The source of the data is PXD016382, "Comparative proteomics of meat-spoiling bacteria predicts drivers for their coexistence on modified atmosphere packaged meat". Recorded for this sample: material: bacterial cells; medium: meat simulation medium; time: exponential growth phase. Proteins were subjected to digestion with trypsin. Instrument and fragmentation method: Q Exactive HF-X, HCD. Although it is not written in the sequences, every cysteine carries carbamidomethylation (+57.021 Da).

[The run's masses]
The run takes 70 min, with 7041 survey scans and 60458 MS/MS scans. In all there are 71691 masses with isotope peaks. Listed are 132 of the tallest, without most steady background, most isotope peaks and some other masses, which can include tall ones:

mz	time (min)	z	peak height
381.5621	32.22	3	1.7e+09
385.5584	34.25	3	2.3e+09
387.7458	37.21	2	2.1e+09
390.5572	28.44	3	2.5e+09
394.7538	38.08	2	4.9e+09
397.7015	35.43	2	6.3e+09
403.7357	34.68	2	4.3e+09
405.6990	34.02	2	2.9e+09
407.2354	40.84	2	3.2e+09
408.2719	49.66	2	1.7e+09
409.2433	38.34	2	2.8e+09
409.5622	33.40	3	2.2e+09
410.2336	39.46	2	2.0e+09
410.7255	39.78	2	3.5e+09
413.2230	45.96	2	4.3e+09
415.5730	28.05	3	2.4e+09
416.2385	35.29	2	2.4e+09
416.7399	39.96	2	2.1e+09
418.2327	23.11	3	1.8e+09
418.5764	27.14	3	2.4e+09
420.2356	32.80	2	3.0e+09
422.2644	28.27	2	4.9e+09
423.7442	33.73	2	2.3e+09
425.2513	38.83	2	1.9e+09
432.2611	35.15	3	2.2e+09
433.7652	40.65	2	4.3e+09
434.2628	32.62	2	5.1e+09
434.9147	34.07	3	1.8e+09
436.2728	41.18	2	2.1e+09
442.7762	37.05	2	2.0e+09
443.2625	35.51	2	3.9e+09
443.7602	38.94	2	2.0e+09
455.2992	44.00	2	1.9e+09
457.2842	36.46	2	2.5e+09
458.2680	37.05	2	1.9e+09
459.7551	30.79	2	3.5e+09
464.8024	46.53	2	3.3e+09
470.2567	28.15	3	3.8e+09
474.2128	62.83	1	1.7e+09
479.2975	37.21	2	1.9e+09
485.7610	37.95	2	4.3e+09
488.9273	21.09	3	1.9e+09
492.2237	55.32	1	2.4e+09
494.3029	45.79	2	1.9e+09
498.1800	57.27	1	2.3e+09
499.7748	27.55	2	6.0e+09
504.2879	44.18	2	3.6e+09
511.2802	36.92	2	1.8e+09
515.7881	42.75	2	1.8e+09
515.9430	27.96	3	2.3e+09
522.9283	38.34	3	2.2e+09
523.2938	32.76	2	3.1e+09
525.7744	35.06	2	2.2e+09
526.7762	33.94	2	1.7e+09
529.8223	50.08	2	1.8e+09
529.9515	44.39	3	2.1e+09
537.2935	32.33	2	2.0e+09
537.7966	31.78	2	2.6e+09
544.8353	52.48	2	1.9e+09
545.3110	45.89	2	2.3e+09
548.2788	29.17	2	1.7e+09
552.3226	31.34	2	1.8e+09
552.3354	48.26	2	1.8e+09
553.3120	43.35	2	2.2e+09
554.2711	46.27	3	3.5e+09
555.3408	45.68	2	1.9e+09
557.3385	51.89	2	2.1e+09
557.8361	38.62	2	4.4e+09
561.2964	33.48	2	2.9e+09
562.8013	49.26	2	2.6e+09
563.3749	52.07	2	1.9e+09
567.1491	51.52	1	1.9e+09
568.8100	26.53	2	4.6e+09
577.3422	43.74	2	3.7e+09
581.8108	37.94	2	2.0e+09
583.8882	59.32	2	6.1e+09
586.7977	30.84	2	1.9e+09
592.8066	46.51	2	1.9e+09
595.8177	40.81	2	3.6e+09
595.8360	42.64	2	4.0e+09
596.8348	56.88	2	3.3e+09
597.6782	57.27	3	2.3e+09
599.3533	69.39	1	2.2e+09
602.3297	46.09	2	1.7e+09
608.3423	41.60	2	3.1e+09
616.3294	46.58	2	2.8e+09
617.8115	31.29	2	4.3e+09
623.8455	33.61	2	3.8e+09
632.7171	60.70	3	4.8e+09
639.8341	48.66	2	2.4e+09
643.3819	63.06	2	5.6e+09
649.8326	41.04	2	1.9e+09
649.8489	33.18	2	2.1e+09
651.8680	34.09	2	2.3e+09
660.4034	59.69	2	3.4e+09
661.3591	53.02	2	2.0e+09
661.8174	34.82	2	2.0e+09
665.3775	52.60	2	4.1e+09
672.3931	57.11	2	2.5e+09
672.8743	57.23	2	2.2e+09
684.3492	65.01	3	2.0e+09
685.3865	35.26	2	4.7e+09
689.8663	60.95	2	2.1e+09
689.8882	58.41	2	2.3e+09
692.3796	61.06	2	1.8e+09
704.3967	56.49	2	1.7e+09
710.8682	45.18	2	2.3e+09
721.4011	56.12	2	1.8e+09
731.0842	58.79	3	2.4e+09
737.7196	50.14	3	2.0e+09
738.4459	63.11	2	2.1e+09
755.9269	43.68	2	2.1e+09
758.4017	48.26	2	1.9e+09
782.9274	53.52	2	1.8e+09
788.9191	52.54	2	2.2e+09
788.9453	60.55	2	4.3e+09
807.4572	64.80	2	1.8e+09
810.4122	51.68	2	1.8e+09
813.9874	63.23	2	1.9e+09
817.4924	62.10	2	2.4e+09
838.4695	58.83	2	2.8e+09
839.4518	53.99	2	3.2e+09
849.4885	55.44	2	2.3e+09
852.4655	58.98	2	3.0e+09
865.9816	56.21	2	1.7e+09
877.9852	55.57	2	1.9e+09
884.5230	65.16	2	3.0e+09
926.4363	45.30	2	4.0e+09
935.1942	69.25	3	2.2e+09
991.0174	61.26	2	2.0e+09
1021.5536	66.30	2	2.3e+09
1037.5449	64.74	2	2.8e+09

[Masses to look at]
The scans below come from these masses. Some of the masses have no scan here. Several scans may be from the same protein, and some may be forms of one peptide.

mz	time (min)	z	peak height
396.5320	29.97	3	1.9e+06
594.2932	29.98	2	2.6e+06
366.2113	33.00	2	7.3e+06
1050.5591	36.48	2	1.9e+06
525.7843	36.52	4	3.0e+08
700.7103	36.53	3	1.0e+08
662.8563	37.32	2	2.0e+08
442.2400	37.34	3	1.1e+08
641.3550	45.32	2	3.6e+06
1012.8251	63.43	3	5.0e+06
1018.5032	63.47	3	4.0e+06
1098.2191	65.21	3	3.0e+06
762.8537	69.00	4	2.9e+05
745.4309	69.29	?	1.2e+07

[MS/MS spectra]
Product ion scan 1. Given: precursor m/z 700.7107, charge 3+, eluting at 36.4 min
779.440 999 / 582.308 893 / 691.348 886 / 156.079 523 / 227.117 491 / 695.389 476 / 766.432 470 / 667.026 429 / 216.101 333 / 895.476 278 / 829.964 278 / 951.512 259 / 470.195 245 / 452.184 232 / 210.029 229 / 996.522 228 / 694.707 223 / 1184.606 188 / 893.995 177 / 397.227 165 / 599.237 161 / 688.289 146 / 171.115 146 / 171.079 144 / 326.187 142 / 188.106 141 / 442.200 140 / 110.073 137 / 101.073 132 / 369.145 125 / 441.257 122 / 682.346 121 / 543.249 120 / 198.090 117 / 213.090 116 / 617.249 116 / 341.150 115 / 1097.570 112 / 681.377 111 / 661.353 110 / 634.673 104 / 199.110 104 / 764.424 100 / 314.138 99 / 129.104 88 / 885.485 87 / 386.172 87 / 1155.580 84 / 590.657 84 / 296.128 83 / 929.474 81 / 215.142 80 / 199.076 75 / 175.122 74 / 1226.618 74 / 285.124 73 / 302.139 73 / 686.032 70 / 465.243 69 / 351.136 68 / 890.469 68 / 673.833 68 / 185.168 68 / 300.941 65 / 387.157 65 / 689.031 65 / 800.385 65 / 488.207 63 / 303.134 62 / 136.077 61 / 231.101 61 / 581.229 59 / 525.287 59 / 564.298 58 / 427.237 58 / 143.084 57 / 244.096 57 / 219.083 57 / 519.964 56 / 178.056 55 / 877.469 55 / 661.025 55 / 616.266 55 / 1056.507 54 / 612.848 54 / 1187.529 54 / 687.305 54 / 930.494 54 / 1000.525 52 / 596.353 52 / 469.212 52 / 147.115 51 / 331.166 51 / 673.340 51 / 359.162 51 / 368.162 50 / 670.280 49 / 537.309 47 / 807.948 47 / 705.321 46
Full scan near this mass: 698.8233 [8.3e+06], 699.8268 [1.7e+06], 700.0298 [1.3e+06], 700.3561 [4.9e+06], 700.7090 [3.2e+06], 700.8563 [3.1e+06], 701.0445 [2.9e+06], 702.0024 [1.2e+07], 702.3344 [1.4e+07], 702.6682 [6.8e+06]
Suggested sequence: TPDQTPVHITEERPLPNR, 0.99
Peak identities: 175.122 y1 +R; 441.257 y7 2+; 612.848 y10 2+ +ITE; 681.377 y11 2+ +H; 779.440 y13 2+ +PV; 829.964 y14 2+ +T; 893.995 y15 2+ +Q; 951.512 y16 2+ +D; 634.673 y16 3+; 667.026 y17 3+ +P; 199.110 b2 +TP; 314.138 b3 +D; 442.200 b4 +Q; 543.249 b5 +T; 885.485 y15-NH3 2+; 296.128 b3-H2O; 171.115 a2; 694.707 p-H2O 3+; 341.150 internal PDQ; 101.073 immonium Q; 110.073 immonium H

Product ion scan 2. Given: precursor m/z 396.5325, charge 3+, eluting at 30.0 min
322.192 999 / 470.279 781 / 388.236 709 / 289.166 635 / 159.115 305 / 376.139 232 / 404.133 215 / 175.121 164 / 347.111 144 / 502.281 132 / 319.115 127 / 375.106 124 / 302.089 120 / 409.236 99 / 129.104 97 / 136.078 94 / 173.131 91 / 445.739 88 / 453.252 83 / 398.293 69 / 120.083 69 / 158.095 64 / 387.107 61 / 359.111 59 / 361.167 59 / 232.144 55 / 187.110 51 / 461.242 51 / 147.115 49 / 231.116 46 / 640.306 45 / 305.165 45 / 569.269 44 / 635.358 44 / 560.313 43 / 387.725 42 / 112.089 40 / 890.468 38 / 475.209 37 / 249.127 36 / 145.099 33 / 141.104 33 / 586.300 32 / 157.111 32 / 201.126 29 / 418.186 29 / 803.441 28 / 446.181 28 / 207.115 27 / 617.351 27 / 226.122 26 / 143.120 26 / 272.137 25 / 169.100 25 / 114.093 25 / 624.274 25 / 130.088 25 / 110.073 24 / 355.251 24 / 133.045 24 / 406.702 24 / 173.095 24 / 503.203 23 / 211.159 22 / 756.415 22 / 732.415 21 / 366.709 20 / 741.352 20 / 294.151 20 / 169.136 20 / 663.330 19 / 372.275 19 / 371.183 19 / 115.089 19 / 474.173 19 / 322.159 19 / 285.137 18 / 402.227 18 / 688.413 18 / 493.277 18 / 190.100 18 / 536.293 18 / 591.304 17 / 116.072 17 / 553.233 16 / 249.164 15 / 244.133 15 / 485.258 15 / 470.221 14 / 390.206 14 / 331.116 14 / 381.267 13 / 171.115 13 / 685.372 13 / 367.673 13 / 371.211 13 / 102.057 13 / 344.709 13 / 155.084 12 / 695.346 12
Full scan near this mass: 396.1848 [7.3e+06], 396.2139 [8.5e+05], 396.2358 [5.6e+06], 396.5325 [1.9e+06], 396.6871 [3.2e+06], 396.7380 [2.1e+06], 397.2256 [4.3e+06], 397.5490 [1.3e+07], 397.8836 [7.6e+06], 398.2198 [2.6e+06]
Suggested sequence: EFVATACPHR, 0.90
Peak identities: 175.121 y1 +R; 409.236 y3 +PH; 569.269 y4 +C; 285.137 y4 2+; 640.306 y5 +A; 741.352 y6 +T; 371.183 y6 2+; 406.702 y7 2+ +A; 157.111 y1-H2O; 158.095 y1-NH3; 102.057 a1; 249.127 a2; 110.073 immonium H; 112.089 immonium R-NH3; 120.083 immonium F; 133.045 immonium C(cam)
Another precursor seems to contribute: SVLSDKVANEK, 3+, precursor 397.23. Ions: 147.115 y1; 187.110 b2; 390.206 y3; 461.242 y4; 560.313 y5; 688.413 y6; 803.441 y7; 890.468 y8

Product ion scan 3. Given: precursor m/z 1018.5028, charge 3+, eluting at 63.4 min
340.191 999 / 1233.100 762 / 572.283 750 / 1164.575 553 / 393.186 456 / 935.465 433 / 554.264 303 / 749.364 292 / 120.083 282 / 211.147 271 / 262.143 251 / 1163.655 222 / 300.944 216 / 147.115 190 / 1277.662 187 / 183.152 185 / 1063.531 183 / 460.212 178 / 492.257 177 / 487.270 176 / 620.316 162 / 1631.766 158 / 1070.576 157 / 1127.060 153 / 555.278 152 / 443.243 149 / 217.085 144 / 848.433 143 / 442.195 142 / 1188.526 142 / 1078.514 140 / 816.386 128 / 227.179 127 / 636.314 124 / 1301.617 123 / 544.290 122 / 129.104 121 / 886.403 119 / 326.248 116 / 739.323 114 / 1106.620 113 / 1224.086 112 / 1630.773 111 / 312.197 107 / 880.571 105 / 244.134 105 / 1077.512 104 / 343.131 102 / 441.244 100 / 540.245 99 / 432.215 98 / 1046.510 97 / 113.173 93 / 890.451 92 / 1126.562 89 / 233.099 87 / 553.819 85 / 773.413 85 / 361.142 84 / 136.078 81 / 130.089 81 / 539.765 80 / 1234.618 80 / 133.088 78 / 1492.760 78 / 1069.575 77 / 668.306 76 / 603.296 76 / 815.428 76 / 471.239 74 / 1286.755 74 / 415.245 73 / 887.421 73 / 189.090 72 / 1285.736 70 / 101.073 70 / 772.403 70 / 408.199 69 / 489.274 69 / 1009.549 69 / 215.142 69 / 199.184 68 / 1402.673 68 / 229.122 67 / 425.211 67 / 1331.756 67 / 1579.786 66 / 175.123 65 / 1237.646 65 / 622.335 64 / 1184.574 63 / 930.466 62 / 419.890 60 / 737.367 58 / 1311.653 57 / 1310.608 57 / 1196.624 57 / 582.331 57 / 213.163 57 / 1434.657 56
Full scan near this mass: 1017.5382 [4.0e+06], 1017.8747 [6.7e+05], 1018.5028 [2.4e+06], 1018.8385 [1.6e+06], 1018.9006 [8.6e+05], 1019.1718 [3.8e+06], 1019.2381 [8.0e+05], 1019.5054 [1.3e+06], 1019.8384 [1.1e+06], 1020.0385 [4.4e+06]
Suggested sequence: MTPLEP(ox)PTEDQAFSSQLTQSVEQVMDK as its M+1 isotope, 0.80; else MTPLEPP(ox)TEDQAFSSQLTQSVEQVMDK as its M+1 isotope, 0.10
The doubt is over which residue is modified.
Peak identities (first sequence): 147.115 y1 +K; 262.143 y2 +D; 393.186 y3 +M; 492.257 y4 +V; 620.316 y5 +Q; 749.364 y6 +E; 848.433 y7 +V; 935.465 y8 +S; 1063.531 y9 +Q; 1164.575 y10 +T; 1277.662 y11 +L; 1492.760 y13 +SQ; 1579.786 y14 +S; 1184.574 y21 2+; 233.099 b2 +MT; 443.243 b4 +PL; 572.283 b5 +E; 129.104 y1-H2O; 130.089 y1-NH3; 244.134 y2-H2O; 603.296 y5-NH3; 1046.510 y9-NH3; 890.451 y16-H2O 2+; 415.245 a4; 544.290 a5; 312.197 internal TPL; 340.191 internal PLE; 441.244 internal TPLE; 101.073 immonium Q; 120.083 immonium F

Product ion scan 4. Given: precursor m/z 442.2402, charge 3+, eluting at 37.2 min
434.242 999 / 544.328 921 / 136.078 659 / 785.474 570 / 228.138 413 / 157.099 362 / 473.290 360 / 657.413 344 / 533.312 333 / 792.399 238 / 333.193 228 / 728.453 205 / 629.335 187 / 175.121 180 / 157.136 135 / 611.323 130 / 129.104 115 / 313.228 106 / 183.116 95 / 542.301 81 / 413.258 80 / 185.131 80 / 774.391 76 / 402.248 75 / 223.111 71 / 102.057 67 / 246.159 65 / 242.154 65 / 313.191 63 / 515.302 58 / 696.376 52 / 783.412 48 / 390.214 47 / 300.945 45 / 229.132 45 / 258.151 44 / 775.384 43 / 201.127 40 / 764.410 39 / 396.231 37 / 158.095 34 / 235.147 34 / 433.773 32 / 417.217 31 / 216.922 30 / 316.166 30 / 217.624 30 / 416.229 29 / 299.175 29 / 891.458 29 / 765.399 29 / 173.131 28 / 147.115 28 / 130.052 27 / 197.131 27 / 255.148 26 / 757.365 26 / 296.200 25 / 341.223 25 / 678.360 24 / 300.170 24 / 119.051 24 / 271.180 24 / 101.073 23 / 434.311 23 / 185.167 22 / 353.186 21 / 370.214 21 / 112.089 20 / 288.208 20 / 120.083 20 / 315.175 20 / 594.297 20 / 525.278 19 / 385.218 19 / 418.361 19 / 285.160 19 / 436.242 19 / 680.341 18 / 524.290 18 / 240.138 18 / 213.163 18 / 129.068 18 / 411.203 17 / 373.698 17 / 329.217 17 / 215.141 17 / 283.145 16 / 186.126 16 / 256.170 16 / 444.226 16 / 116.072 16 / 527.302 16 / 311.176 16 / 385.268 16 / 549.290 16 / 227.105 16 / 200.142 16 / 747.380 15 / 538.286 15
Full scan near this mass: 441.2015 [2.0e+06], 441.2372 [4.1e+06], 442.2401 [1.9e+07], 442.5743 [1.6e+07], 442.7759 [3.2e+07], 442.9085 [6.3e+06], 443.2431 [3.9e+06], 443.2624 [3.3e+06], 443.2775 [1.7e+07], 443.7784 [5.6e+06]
Suggested sequence: KGNLESYVTSAR, 0.99
Peak identities: 175.121 y1 +R; 246.159 y2 +A; 333.193 y3 +S; 434.242 y4 +T; 217.624 y4 2+; 533.312 y5 +V; 696.376 y6 +Y; 783.412 y7 +S; 186.126 b2 +KG; 300.170 b3 +N; 413.258 b4 +L; 542.301 b5 +E; 629.335 b6 +S; 792.399 b7 +Y; 158.095 y1-NH3; 229.132 y2-NH3; 316.166 y3-NH3; 416.229 y4-H2O; 417.217 y4-NH3; 515.302 y5-H2O; 258.151 y5-H2O 2+; 678.360 y6-H2O; 765.399 y7-H2O; 283.145 b3-NH3; 396.231 b4-NH3; 524.290 b5-H2O; 525.278 b5-NH3; 611.323 b6-H2O; 774.391 b7-H2O; 173.131 internal VT-CO; 183.116 internal VT-H2O; 201.127 internal VT; 285.160 internal GNL; 102.057 immonium E; 112.089 immonium R-NH3; 136.078 immonium Y
Another precursor seems to contribute: VGALAANIR, 2+, precursor 442.78. Ions: 157.099 b2; 228.138 b3; 288.208 y2; 341.223 b4; 402.248 y3; 473.290 y4; 544.328 y5; 657.413 y6; 728.453 y7; 785.474 y8

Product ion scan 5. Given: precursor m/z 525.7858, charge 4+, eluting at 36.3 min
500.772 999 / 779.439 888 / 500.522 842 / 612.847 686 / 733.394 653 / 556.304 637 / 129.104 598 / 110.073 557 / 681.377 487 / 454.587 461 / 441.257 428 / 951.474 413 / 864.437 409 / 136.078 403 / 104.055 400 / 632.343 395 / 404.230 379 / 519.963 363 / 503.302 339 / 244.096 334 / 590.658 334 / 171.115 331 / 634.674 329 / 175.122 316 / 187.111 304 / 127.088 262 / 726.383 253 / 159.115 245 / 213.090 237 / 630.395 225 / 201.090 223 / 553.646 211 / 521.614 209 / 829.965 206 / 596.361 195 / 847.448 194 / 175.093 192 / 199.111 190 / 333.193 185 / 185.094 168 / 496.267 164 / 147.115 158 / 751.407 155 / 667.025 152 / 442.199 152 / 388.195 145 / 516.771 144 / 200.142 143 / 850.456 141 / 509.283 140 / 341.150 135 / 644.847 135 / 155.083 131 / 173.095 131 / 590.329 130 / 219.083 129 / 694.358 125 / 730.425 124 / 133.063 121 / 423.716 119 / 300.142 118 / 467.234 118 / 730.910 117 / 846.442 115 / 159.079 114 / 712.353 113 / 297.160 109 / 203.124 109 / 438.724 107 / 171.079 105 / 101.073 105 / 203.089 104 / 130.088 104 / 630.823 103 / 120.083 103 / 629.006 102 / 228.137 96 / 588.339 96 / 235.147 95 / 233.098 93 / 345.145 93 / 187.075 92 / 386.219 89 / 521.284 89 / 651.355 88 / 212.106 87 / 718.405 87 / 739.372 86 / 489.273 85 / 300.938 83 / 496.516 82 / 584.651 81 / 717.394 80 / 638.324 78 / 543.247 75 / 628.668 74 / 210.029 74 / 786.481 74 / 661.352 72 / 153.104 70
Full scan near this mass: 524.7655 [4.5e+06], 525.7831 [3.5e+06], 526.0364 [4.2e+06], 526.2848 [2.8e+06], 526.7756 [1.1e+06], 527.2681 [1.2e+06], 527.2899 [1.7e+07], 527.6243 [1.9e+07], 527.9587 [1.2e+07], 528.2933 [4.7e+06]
The same neutral mass as scan 1, at another charge and at about the same time. Shared peaks include that scan's y1, y7 2+, y10 2+, y11 2+, y13 2+, y14 2+, y16 3+ and y17 3+.
Suggested sequence: TPDQTPVHITEERPLPNR, 0.99
Peak identities: 175.122 y1 +R; 386.219 y3 +PN; 596.361 y5 +PL; 441.257 y7 2+ +ER; 556.304 y9 2+ +TE; 612.847 y10 2+ +I; 681.377 y11 2+ +H; 454.587 y11 3+; 730.910 y12 2+ +V; 779.439 y13 2+ +P; 519.963 y13 3+; 829.965 y14 2+ +T; 553.646 y14 3+; 634.674 y16 3+ +DQ; 667.025 y17 3+ +P; 500.522 y17 4+; 199.111 b2 +TP; 442.199 b4 +DQ; 543.247 b5 +T; 739.372 b7 +PV; 438.724 b8 2+ +H; 171.115 a2; 521.284 p-H2O 4+; 341.150 internal PDQ; 345.145 internal DQT; 638.324 internal PDQTPV; 101.073 immonium Q; 110.073 immonium H; 500.772 y17 4+ isotope
Another precursor seems to contribute: VSMTEVAGTR, 2+, precursor 525.77. Ions: 187.111 b2; 333.193 y3; 404.230 y4; 503.302 y5; 632.343 y6; 733.394 y7; 864.437 y8; 951.474 y9

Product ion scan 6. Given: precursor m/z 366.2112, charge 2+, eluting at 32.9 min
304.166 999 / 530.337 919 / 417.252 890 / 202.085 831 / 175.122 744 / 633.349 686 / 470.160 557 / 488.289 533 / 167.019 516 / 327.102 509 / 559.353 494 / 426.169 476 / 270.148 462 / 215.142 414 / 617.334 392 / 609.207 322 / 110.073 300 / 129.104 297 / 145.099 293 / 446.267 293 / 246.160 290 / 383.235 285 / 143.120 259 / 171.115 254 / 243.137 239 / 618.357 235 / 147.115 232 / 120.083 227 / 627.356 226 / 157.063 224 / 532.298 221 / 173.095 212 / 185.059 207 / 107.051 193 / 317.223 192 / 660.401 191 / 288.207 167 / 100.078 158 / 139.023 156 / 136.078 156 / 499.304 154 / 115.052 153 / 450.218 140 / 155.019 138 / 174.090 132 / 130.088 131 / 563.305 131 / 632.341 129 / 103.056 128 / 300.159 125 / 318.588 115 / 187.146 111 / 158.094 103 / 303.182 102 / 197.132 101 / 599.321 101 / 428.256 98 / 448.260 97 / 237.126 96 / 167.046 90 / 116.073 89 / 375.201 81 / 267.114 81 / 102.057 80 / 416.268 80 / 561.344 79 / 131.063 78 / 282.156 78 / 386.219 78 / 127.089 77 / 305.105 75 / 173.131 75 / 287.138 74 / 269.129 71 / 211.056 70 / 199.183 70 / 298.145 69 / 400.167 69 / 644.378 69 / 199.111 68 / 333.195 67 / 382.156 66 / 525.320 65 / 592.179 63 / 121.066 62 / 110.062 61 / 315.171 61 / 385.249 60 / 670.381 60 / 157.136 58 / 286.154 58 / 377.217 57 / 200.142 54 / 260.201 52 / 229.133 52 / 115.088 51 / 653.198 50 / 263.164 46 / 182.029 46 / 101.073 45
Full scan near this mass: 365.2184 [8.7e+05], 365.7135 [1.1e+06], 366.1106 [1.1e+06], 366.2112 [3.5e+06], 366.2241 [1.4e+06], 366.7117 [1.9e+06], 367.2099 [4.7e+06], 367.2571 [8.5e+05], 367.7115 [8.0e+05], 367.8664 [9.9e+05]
Suggested sequence: VADSIAR, 0.60; else VLASDAR, 0.05
More than one peptide fits the precursor and some of the fragments.
Peak identities (first sequence): 175.122 y1 +R; 246.160 y2 +A; 632.341 y6; 171.115 b2 +VA; 158.094 y1-NH3; 229.133 y2-NH3; 143.120 a2

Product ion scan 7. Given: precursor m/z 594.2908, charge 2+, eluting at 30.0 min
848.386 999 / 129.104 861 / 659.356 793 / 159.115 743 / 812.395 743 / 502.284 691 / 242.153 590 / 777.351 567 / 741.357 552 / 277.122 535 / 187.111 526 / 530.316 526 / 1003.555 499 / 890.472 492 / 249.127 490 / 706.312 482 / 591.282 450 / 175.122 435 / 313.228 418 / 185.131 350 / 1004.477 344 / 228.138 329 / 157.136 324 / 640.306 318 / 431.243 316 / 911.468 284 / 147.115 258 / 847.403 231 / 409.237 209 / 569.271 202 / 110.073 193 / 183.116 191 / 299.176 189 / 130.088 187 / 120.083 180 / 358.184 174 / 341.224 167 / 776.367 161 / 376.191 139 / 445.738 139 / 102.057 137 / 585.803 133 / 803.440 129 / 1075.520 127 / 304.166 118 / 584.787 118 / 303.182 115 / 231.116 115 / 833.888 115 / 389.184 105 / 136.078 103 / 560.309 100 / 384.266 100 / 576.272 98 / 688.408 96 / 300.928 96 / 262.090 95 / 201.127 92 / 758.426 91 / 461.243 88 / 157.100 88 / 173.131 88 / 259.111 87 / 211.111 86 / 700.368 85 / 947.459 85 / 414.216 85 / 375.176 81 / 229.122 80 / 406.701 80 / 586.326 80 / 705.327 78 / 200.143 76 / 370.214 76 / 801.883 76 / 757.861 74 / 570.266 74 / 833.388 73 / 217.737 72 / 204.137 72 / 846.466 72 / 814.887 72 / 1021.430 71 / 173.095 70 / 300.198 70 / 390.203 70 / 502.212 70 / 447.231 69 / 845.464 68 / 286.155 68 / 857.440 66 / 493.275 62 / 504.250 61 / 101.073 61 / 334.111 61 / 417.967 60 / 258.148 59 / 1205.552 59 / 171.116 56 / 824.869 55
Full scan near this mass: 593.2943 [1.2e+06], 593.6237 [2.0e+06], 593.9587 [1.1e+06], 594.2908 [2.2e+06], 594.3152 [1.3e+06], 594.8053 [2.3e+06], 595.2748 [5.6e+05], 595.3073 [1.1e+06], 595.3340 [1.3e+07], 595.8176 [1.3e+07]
Same neutral mass as scan 2, in a different charge state and at about the same time. Shared peaks include that scan's y1, y3, y4, y5, y6 and y7 2+.
Suggested sequence: EFVATACPHR, 0.90
Peak identities: 175.122 y1 +R; 409.237 y3 +PH; 569.271 y4 +C; 640.306 y5 +A; 741.357 y6 +T; 812.395 y7 +A; 406.701 y7 2+; 911.468 y8 +V; 277.122 b2 +EF; 376.191 b3 +V; 447.231 b4 +A; 259.111 b2-H2O; 358.184 b3-H2O; 102.057 a1; 249.127 a2; 110.073 immonium H; 120.083 immonium F
Another precursor seems to contribute: LNAM(ox)KEDDSVEVQQR, 3+, precursor 593.30. Ions: 228.138 b2; 299.176 b3; 303.182 y2; 431.243 y3; 530.316 y4; 659.356 y5; 758.426 y6; 845.464 y7; 1075.520 y9

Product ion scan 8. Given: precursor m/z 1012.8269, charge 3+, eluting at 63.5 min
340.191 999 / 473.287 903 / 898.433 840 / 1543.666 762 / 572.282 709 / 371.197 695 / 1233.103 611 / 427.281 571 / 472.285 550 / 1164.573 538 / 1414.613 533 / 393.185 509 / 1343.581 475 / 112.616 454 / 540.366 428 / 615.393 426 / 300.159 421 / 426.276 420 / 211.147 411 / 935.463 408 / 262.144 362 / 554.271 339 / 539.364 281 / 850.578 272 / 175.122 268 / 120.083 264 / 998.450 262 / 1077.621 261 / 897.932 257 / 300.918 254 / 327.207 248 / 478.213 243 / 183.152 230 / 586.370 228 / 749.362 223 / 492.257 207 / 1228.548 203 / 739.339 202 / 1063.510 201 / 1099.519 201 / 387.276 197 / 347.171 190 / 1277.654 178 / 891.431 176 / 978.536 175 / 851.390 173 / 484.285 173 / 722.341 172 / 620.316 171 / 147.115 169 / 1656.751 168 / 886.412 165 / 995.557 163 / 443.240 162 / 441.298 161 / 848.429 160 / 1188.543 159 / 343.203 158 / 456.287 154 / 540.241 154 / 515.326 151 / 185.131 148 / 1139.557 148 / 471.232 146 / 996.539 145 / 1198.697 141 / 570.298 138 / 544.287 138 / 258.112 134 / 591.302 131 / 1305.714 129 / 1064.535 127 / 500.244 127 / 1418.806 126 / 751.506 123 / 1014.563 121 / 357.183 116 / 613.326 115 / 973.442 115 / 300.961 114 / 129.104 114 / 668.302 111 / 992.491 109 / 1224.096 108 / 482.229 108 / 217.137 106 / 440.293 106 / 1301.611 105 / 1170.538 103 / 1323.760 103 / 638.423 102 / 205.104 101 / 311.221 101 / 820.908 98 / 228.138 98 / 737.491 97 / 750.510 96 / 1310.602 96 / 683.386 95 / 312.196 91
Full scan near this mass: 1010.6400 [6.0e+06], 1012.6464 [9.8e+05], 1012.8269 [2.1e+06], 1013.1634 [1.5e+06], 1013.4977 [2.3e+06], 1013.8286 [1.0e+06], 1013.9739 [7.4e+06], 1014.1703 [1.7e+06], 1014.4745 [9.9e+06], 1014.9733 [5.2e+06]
Suggested sequence: MTPLEPPTEDQAFSSQLTQSVEQVMDK, 0.99
Peak identities: 147.115 y1 +K; 262.144 y2 +D; 393.185 y3 +M; 492.257 y4 +V; 620.316 y5 +Q; 749.362 y6 +E; 848.429 y7 +V; 935.463 y8 +S; 1164.573 y10 +TQ; 1277.654 y11 +L; 1233.103 y22 2+; 443.240 b4; 572.282 b5 +E; 1310.602 b12; 129.104 y1-H2O; 1224.096 y22-H2O 2+; 554.271 b5-H2O; 205.104 a2; 544.287 a5; 312.196 internal TPL; 340.191 internal PLE; 343.203 internal QLT; 357.183 internal VEQ; 540.241 internal PPTED; 668.302 internal PPTEDQ; 120.083 immonium F

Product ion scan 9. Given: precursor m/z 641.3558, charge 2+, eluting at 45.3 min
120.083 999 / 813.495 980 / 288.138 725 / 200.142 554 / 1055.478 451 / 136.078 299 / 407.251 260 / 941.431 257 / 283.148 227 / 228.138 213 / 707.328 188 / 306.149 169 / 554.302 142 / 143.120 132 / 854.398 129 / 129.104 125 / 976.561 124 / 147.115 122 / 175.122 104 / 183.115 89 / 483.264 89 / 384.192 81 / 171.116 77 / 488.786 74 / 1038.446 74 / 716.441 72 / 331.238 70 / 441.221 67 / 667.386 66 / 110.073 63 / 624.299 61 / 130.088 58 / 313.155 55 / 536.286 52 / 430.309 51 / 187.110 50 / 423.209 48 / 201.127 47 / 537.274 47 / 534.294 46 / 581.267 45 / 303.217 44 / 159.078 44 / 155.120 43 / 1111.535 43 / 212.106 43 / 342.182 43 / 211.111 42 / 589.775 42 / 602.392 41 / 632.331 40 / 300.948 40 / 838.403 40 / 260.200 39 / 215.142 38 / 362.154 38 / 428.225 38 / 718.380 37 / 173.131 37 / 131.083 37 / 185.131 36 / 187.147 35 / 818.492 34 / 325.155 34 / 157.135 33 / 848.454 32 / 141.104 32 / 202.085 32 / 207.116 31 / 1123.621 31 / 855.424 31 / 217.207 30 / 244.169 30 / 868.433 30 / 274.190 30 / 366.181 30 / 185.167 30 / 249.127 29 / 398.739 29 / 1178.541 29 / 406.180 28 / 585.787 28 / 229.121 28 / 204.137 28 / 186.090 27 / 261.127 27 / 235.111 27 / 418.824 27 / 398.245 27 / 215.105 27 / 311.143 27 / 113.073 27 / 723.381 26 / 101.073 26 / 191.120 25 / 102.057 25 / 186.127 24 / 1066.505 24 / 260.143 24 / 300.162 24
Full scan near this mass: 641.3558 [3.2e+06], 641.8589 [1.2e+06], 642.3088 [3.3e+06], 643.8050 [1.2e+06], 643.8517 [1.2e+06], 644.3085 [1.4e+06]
Suggested sequence: GTFYPNTAVAIK, 0.99
Peak identities: 147.115 y1 +K; 260.200 y2 +I; 331.238 y3 +A; 430.309 y4 +V; 602.392 y6 +TA; 716.441 y7 +N; 813.495 y8 +P; 407.251 y8 2+; 976.561 y9 +Y; 488.786 y9 2+; 1123.621 y10 +F; 159.078 b2 +GT; 306.149 b3 +F; 129.104 y1-H2O; 130.088 y1-NH3; 398.245 y8-H2O 2+; 398.739 y8-NH3 2+; 288.138 b3-H2O; 131.083 a2; 143.120 internal AV-CO; 157.135 internal AI-CO; 171.116 internal AV; 185.131 internal AI; 212.106 internal PN; 249.127 internal TF; 261.127 internal YP; 283.148 internal FY-CO; 311.143 internal FY; 313.155 internal PNT; 384.192 internal PNTA; 483.264 internal PNTAV; 554.302 internal PNTAVA; 120.083 immonium F; 136.078 immonium Y

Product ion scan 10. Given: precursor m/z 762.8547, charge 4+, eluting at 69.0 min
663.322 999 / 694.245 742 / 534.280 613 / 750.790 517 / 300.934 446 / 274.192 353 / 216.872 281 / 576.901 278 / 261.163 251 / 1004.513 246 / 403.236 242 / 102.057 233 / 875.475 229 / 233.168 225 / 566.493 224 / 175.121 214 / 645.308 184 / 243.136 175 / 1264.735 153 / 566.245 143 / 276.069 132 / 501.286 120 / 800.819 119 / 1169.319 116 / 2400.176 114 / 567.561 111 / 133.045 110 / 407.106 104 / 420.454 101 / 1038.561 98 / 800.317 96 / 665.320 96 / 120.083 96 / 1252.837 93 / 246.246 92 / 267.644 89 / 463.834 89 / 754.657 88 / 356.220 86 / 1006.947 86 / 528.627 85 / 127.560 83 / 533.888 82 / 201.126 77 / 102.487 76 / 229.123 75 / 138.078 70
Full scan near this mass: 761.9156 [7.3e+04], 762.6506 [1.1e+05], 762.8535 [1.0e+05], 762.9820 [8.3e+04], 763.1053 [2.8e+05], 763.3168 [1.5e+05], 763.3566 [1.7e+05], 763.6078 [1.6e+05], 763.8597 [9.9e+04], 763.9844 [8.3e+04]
Suggested sequence: no reliable match

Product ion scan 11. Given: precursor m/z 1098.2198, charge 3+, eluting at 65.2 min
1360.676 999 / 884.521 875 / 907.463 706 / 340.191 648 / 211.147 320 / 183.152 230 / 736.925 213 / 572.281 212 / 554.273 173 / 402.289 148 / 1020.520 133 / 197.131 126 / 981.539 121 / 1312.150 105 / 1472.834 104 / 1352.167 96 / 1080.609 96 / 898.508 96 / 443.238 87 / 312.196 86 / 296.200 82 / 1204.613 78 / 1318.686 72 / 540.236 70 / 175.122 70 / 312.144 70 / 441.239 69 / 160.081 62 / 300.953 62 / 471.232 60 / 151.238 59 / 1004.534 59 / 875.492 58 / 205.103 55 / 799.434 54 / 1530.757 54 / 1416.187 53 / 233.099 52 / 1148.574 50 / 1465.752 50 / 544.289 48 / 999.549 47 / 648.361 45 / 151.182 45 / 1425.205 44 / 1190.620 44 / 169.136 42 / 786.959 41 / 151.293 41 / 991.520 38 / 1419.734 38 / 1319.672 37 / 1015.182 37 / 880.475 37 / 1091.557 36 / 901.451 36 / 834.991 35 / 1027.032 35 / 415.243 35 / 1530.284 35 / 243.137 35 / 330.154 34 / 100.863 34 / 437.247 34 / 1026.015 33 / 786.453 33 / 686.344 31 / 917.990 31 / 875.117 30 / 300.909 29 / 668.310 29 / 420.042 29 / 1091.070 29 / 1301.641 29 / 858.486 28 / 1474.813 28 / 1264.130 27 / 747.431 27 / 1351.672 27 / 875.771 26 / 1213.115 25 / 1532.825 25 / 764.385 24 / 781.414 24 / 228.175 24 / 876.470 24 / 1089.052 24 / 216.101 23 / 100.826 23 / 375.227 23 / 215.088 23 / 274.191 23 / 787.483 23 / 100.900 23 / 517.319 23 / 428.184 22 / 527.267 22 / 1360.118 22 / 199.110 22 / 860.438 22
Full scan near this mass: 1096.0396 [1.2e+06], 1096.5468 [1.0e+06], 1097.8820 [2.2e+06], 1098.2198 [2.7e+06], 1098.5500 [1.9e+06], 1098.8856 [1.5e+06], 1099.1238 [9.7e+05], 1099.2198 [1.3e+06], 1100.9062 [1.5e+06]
Suggested sequence: MTPLEPPTEDQAFSSQLTQSVEQVMDKVR as its M+1 isotope, 0.99
Peak identities: 175.122 y1 +R; 274.191 y2 +V; 402.289 y3 +K; 517.319 y4 +D; 648.361 y5 +M; 747.431 y6 +V; 875.492 y7 +Q; 1004.534 y8 +E; 1190.620 y10 +SV; 1318.686 y11 +Q; 1419.734 y12 +T; 1532.825 y13 +L; 917.990 y16 2+ +SSQ; 991.520 y17 2+ +F; 1027.032 y18 2+ +A; 1091.070 y19 2+ +Q; 1148.574 y20 2+ +D; 1213.115 y21 2+ +E; 1312.150 y23 2+ +PT; 1360.676 y24 2+ +P; 1425.205 y25 2+ +E; 1530.284 y27 2+ +PL; 1020.520 y27 3+; 233.099 b2 +MT; 330.154 b3 +P; 443.238 b4 +L; 572.281 b5 +E; 1204.613 y21-NH3 2+; 1351.672 y24-H2O 2+; 1352.167 y24-NH3 2+; 1416.187 y25-H2O 2+; 215.088 b2-H2O; 312.144 b3-H2O; 554.273 b5-H2O; 205.103 a2; 415.243 a4; 544.289 a5; 312.196 internal TPL; 340.191 internal PLE; 437.247 internal PLEP; 441.239 internal TPLE; 540.236 internal PPTED

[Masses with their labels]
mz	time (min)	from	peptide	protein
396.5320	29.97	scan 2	EFVATACPHR	a variant or close relative of N-acetylmuramoyl-L-alanine amidase (A0A1D2L711)
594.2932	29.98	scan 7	EFVATACPHR	a variant or close relative of N-acetylmuramoyl-L-alanine amidase (A0A1D2L711)
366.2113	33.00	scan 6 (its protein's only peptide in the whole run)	VADSIAR (uncertain)	Cyclic nucleotide-binding protein (A0A7Z8CX55), if the peptide is right (rests on one peptide)
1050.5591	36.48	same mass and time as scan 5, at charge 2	TPDQTPVHITEERPLPNR	cshA
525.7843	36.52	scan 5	TPDQTPVHITEERPLPNR	cshA
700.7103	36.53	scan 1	TPDQTPVHITEERPLPNR	cshA
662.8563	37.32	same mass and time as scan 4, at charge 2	KGNLESYVTSAR	cshA
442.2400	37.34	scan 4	KGNLESYVTSAR	cshA
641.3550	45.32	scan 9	GTFYPNTAVAIK	a variant or close relative of N-acetylmuramoyl-L-alanine amidase (A0A1D2L711)
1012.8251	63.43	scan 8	MTPLEPPTEDQAFSSQLTQSVEQVMDK	cshA
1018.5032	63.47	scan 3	MTPLEP(ox)PTEDQAFSSQLTQSVEQVMDK as its M+1 isotope (site uncertain)	cshA
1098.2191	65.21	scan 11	MTPLEPPTEDQAFSSQLTQSVEQVMDKVR as its M+1 isotope	cshA
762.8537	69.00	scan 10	unlabelled	-
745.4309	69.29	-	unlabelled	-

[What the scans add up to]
- Scans 1, 3, 4, 5, 8 and 11: 4 peptides of DEAD-box ATP-dependent RNA helicase CshA (cshA, A0A2X0QDV6). These scans cover residues 363-403 and 425-442 of its 516 residues.
- Scans 2, 7 and 9: 2 peptides of N-acetylmuramoyl-L-alanine amidase (CNY62_01425, A0A1D2L711) or of its close relatives.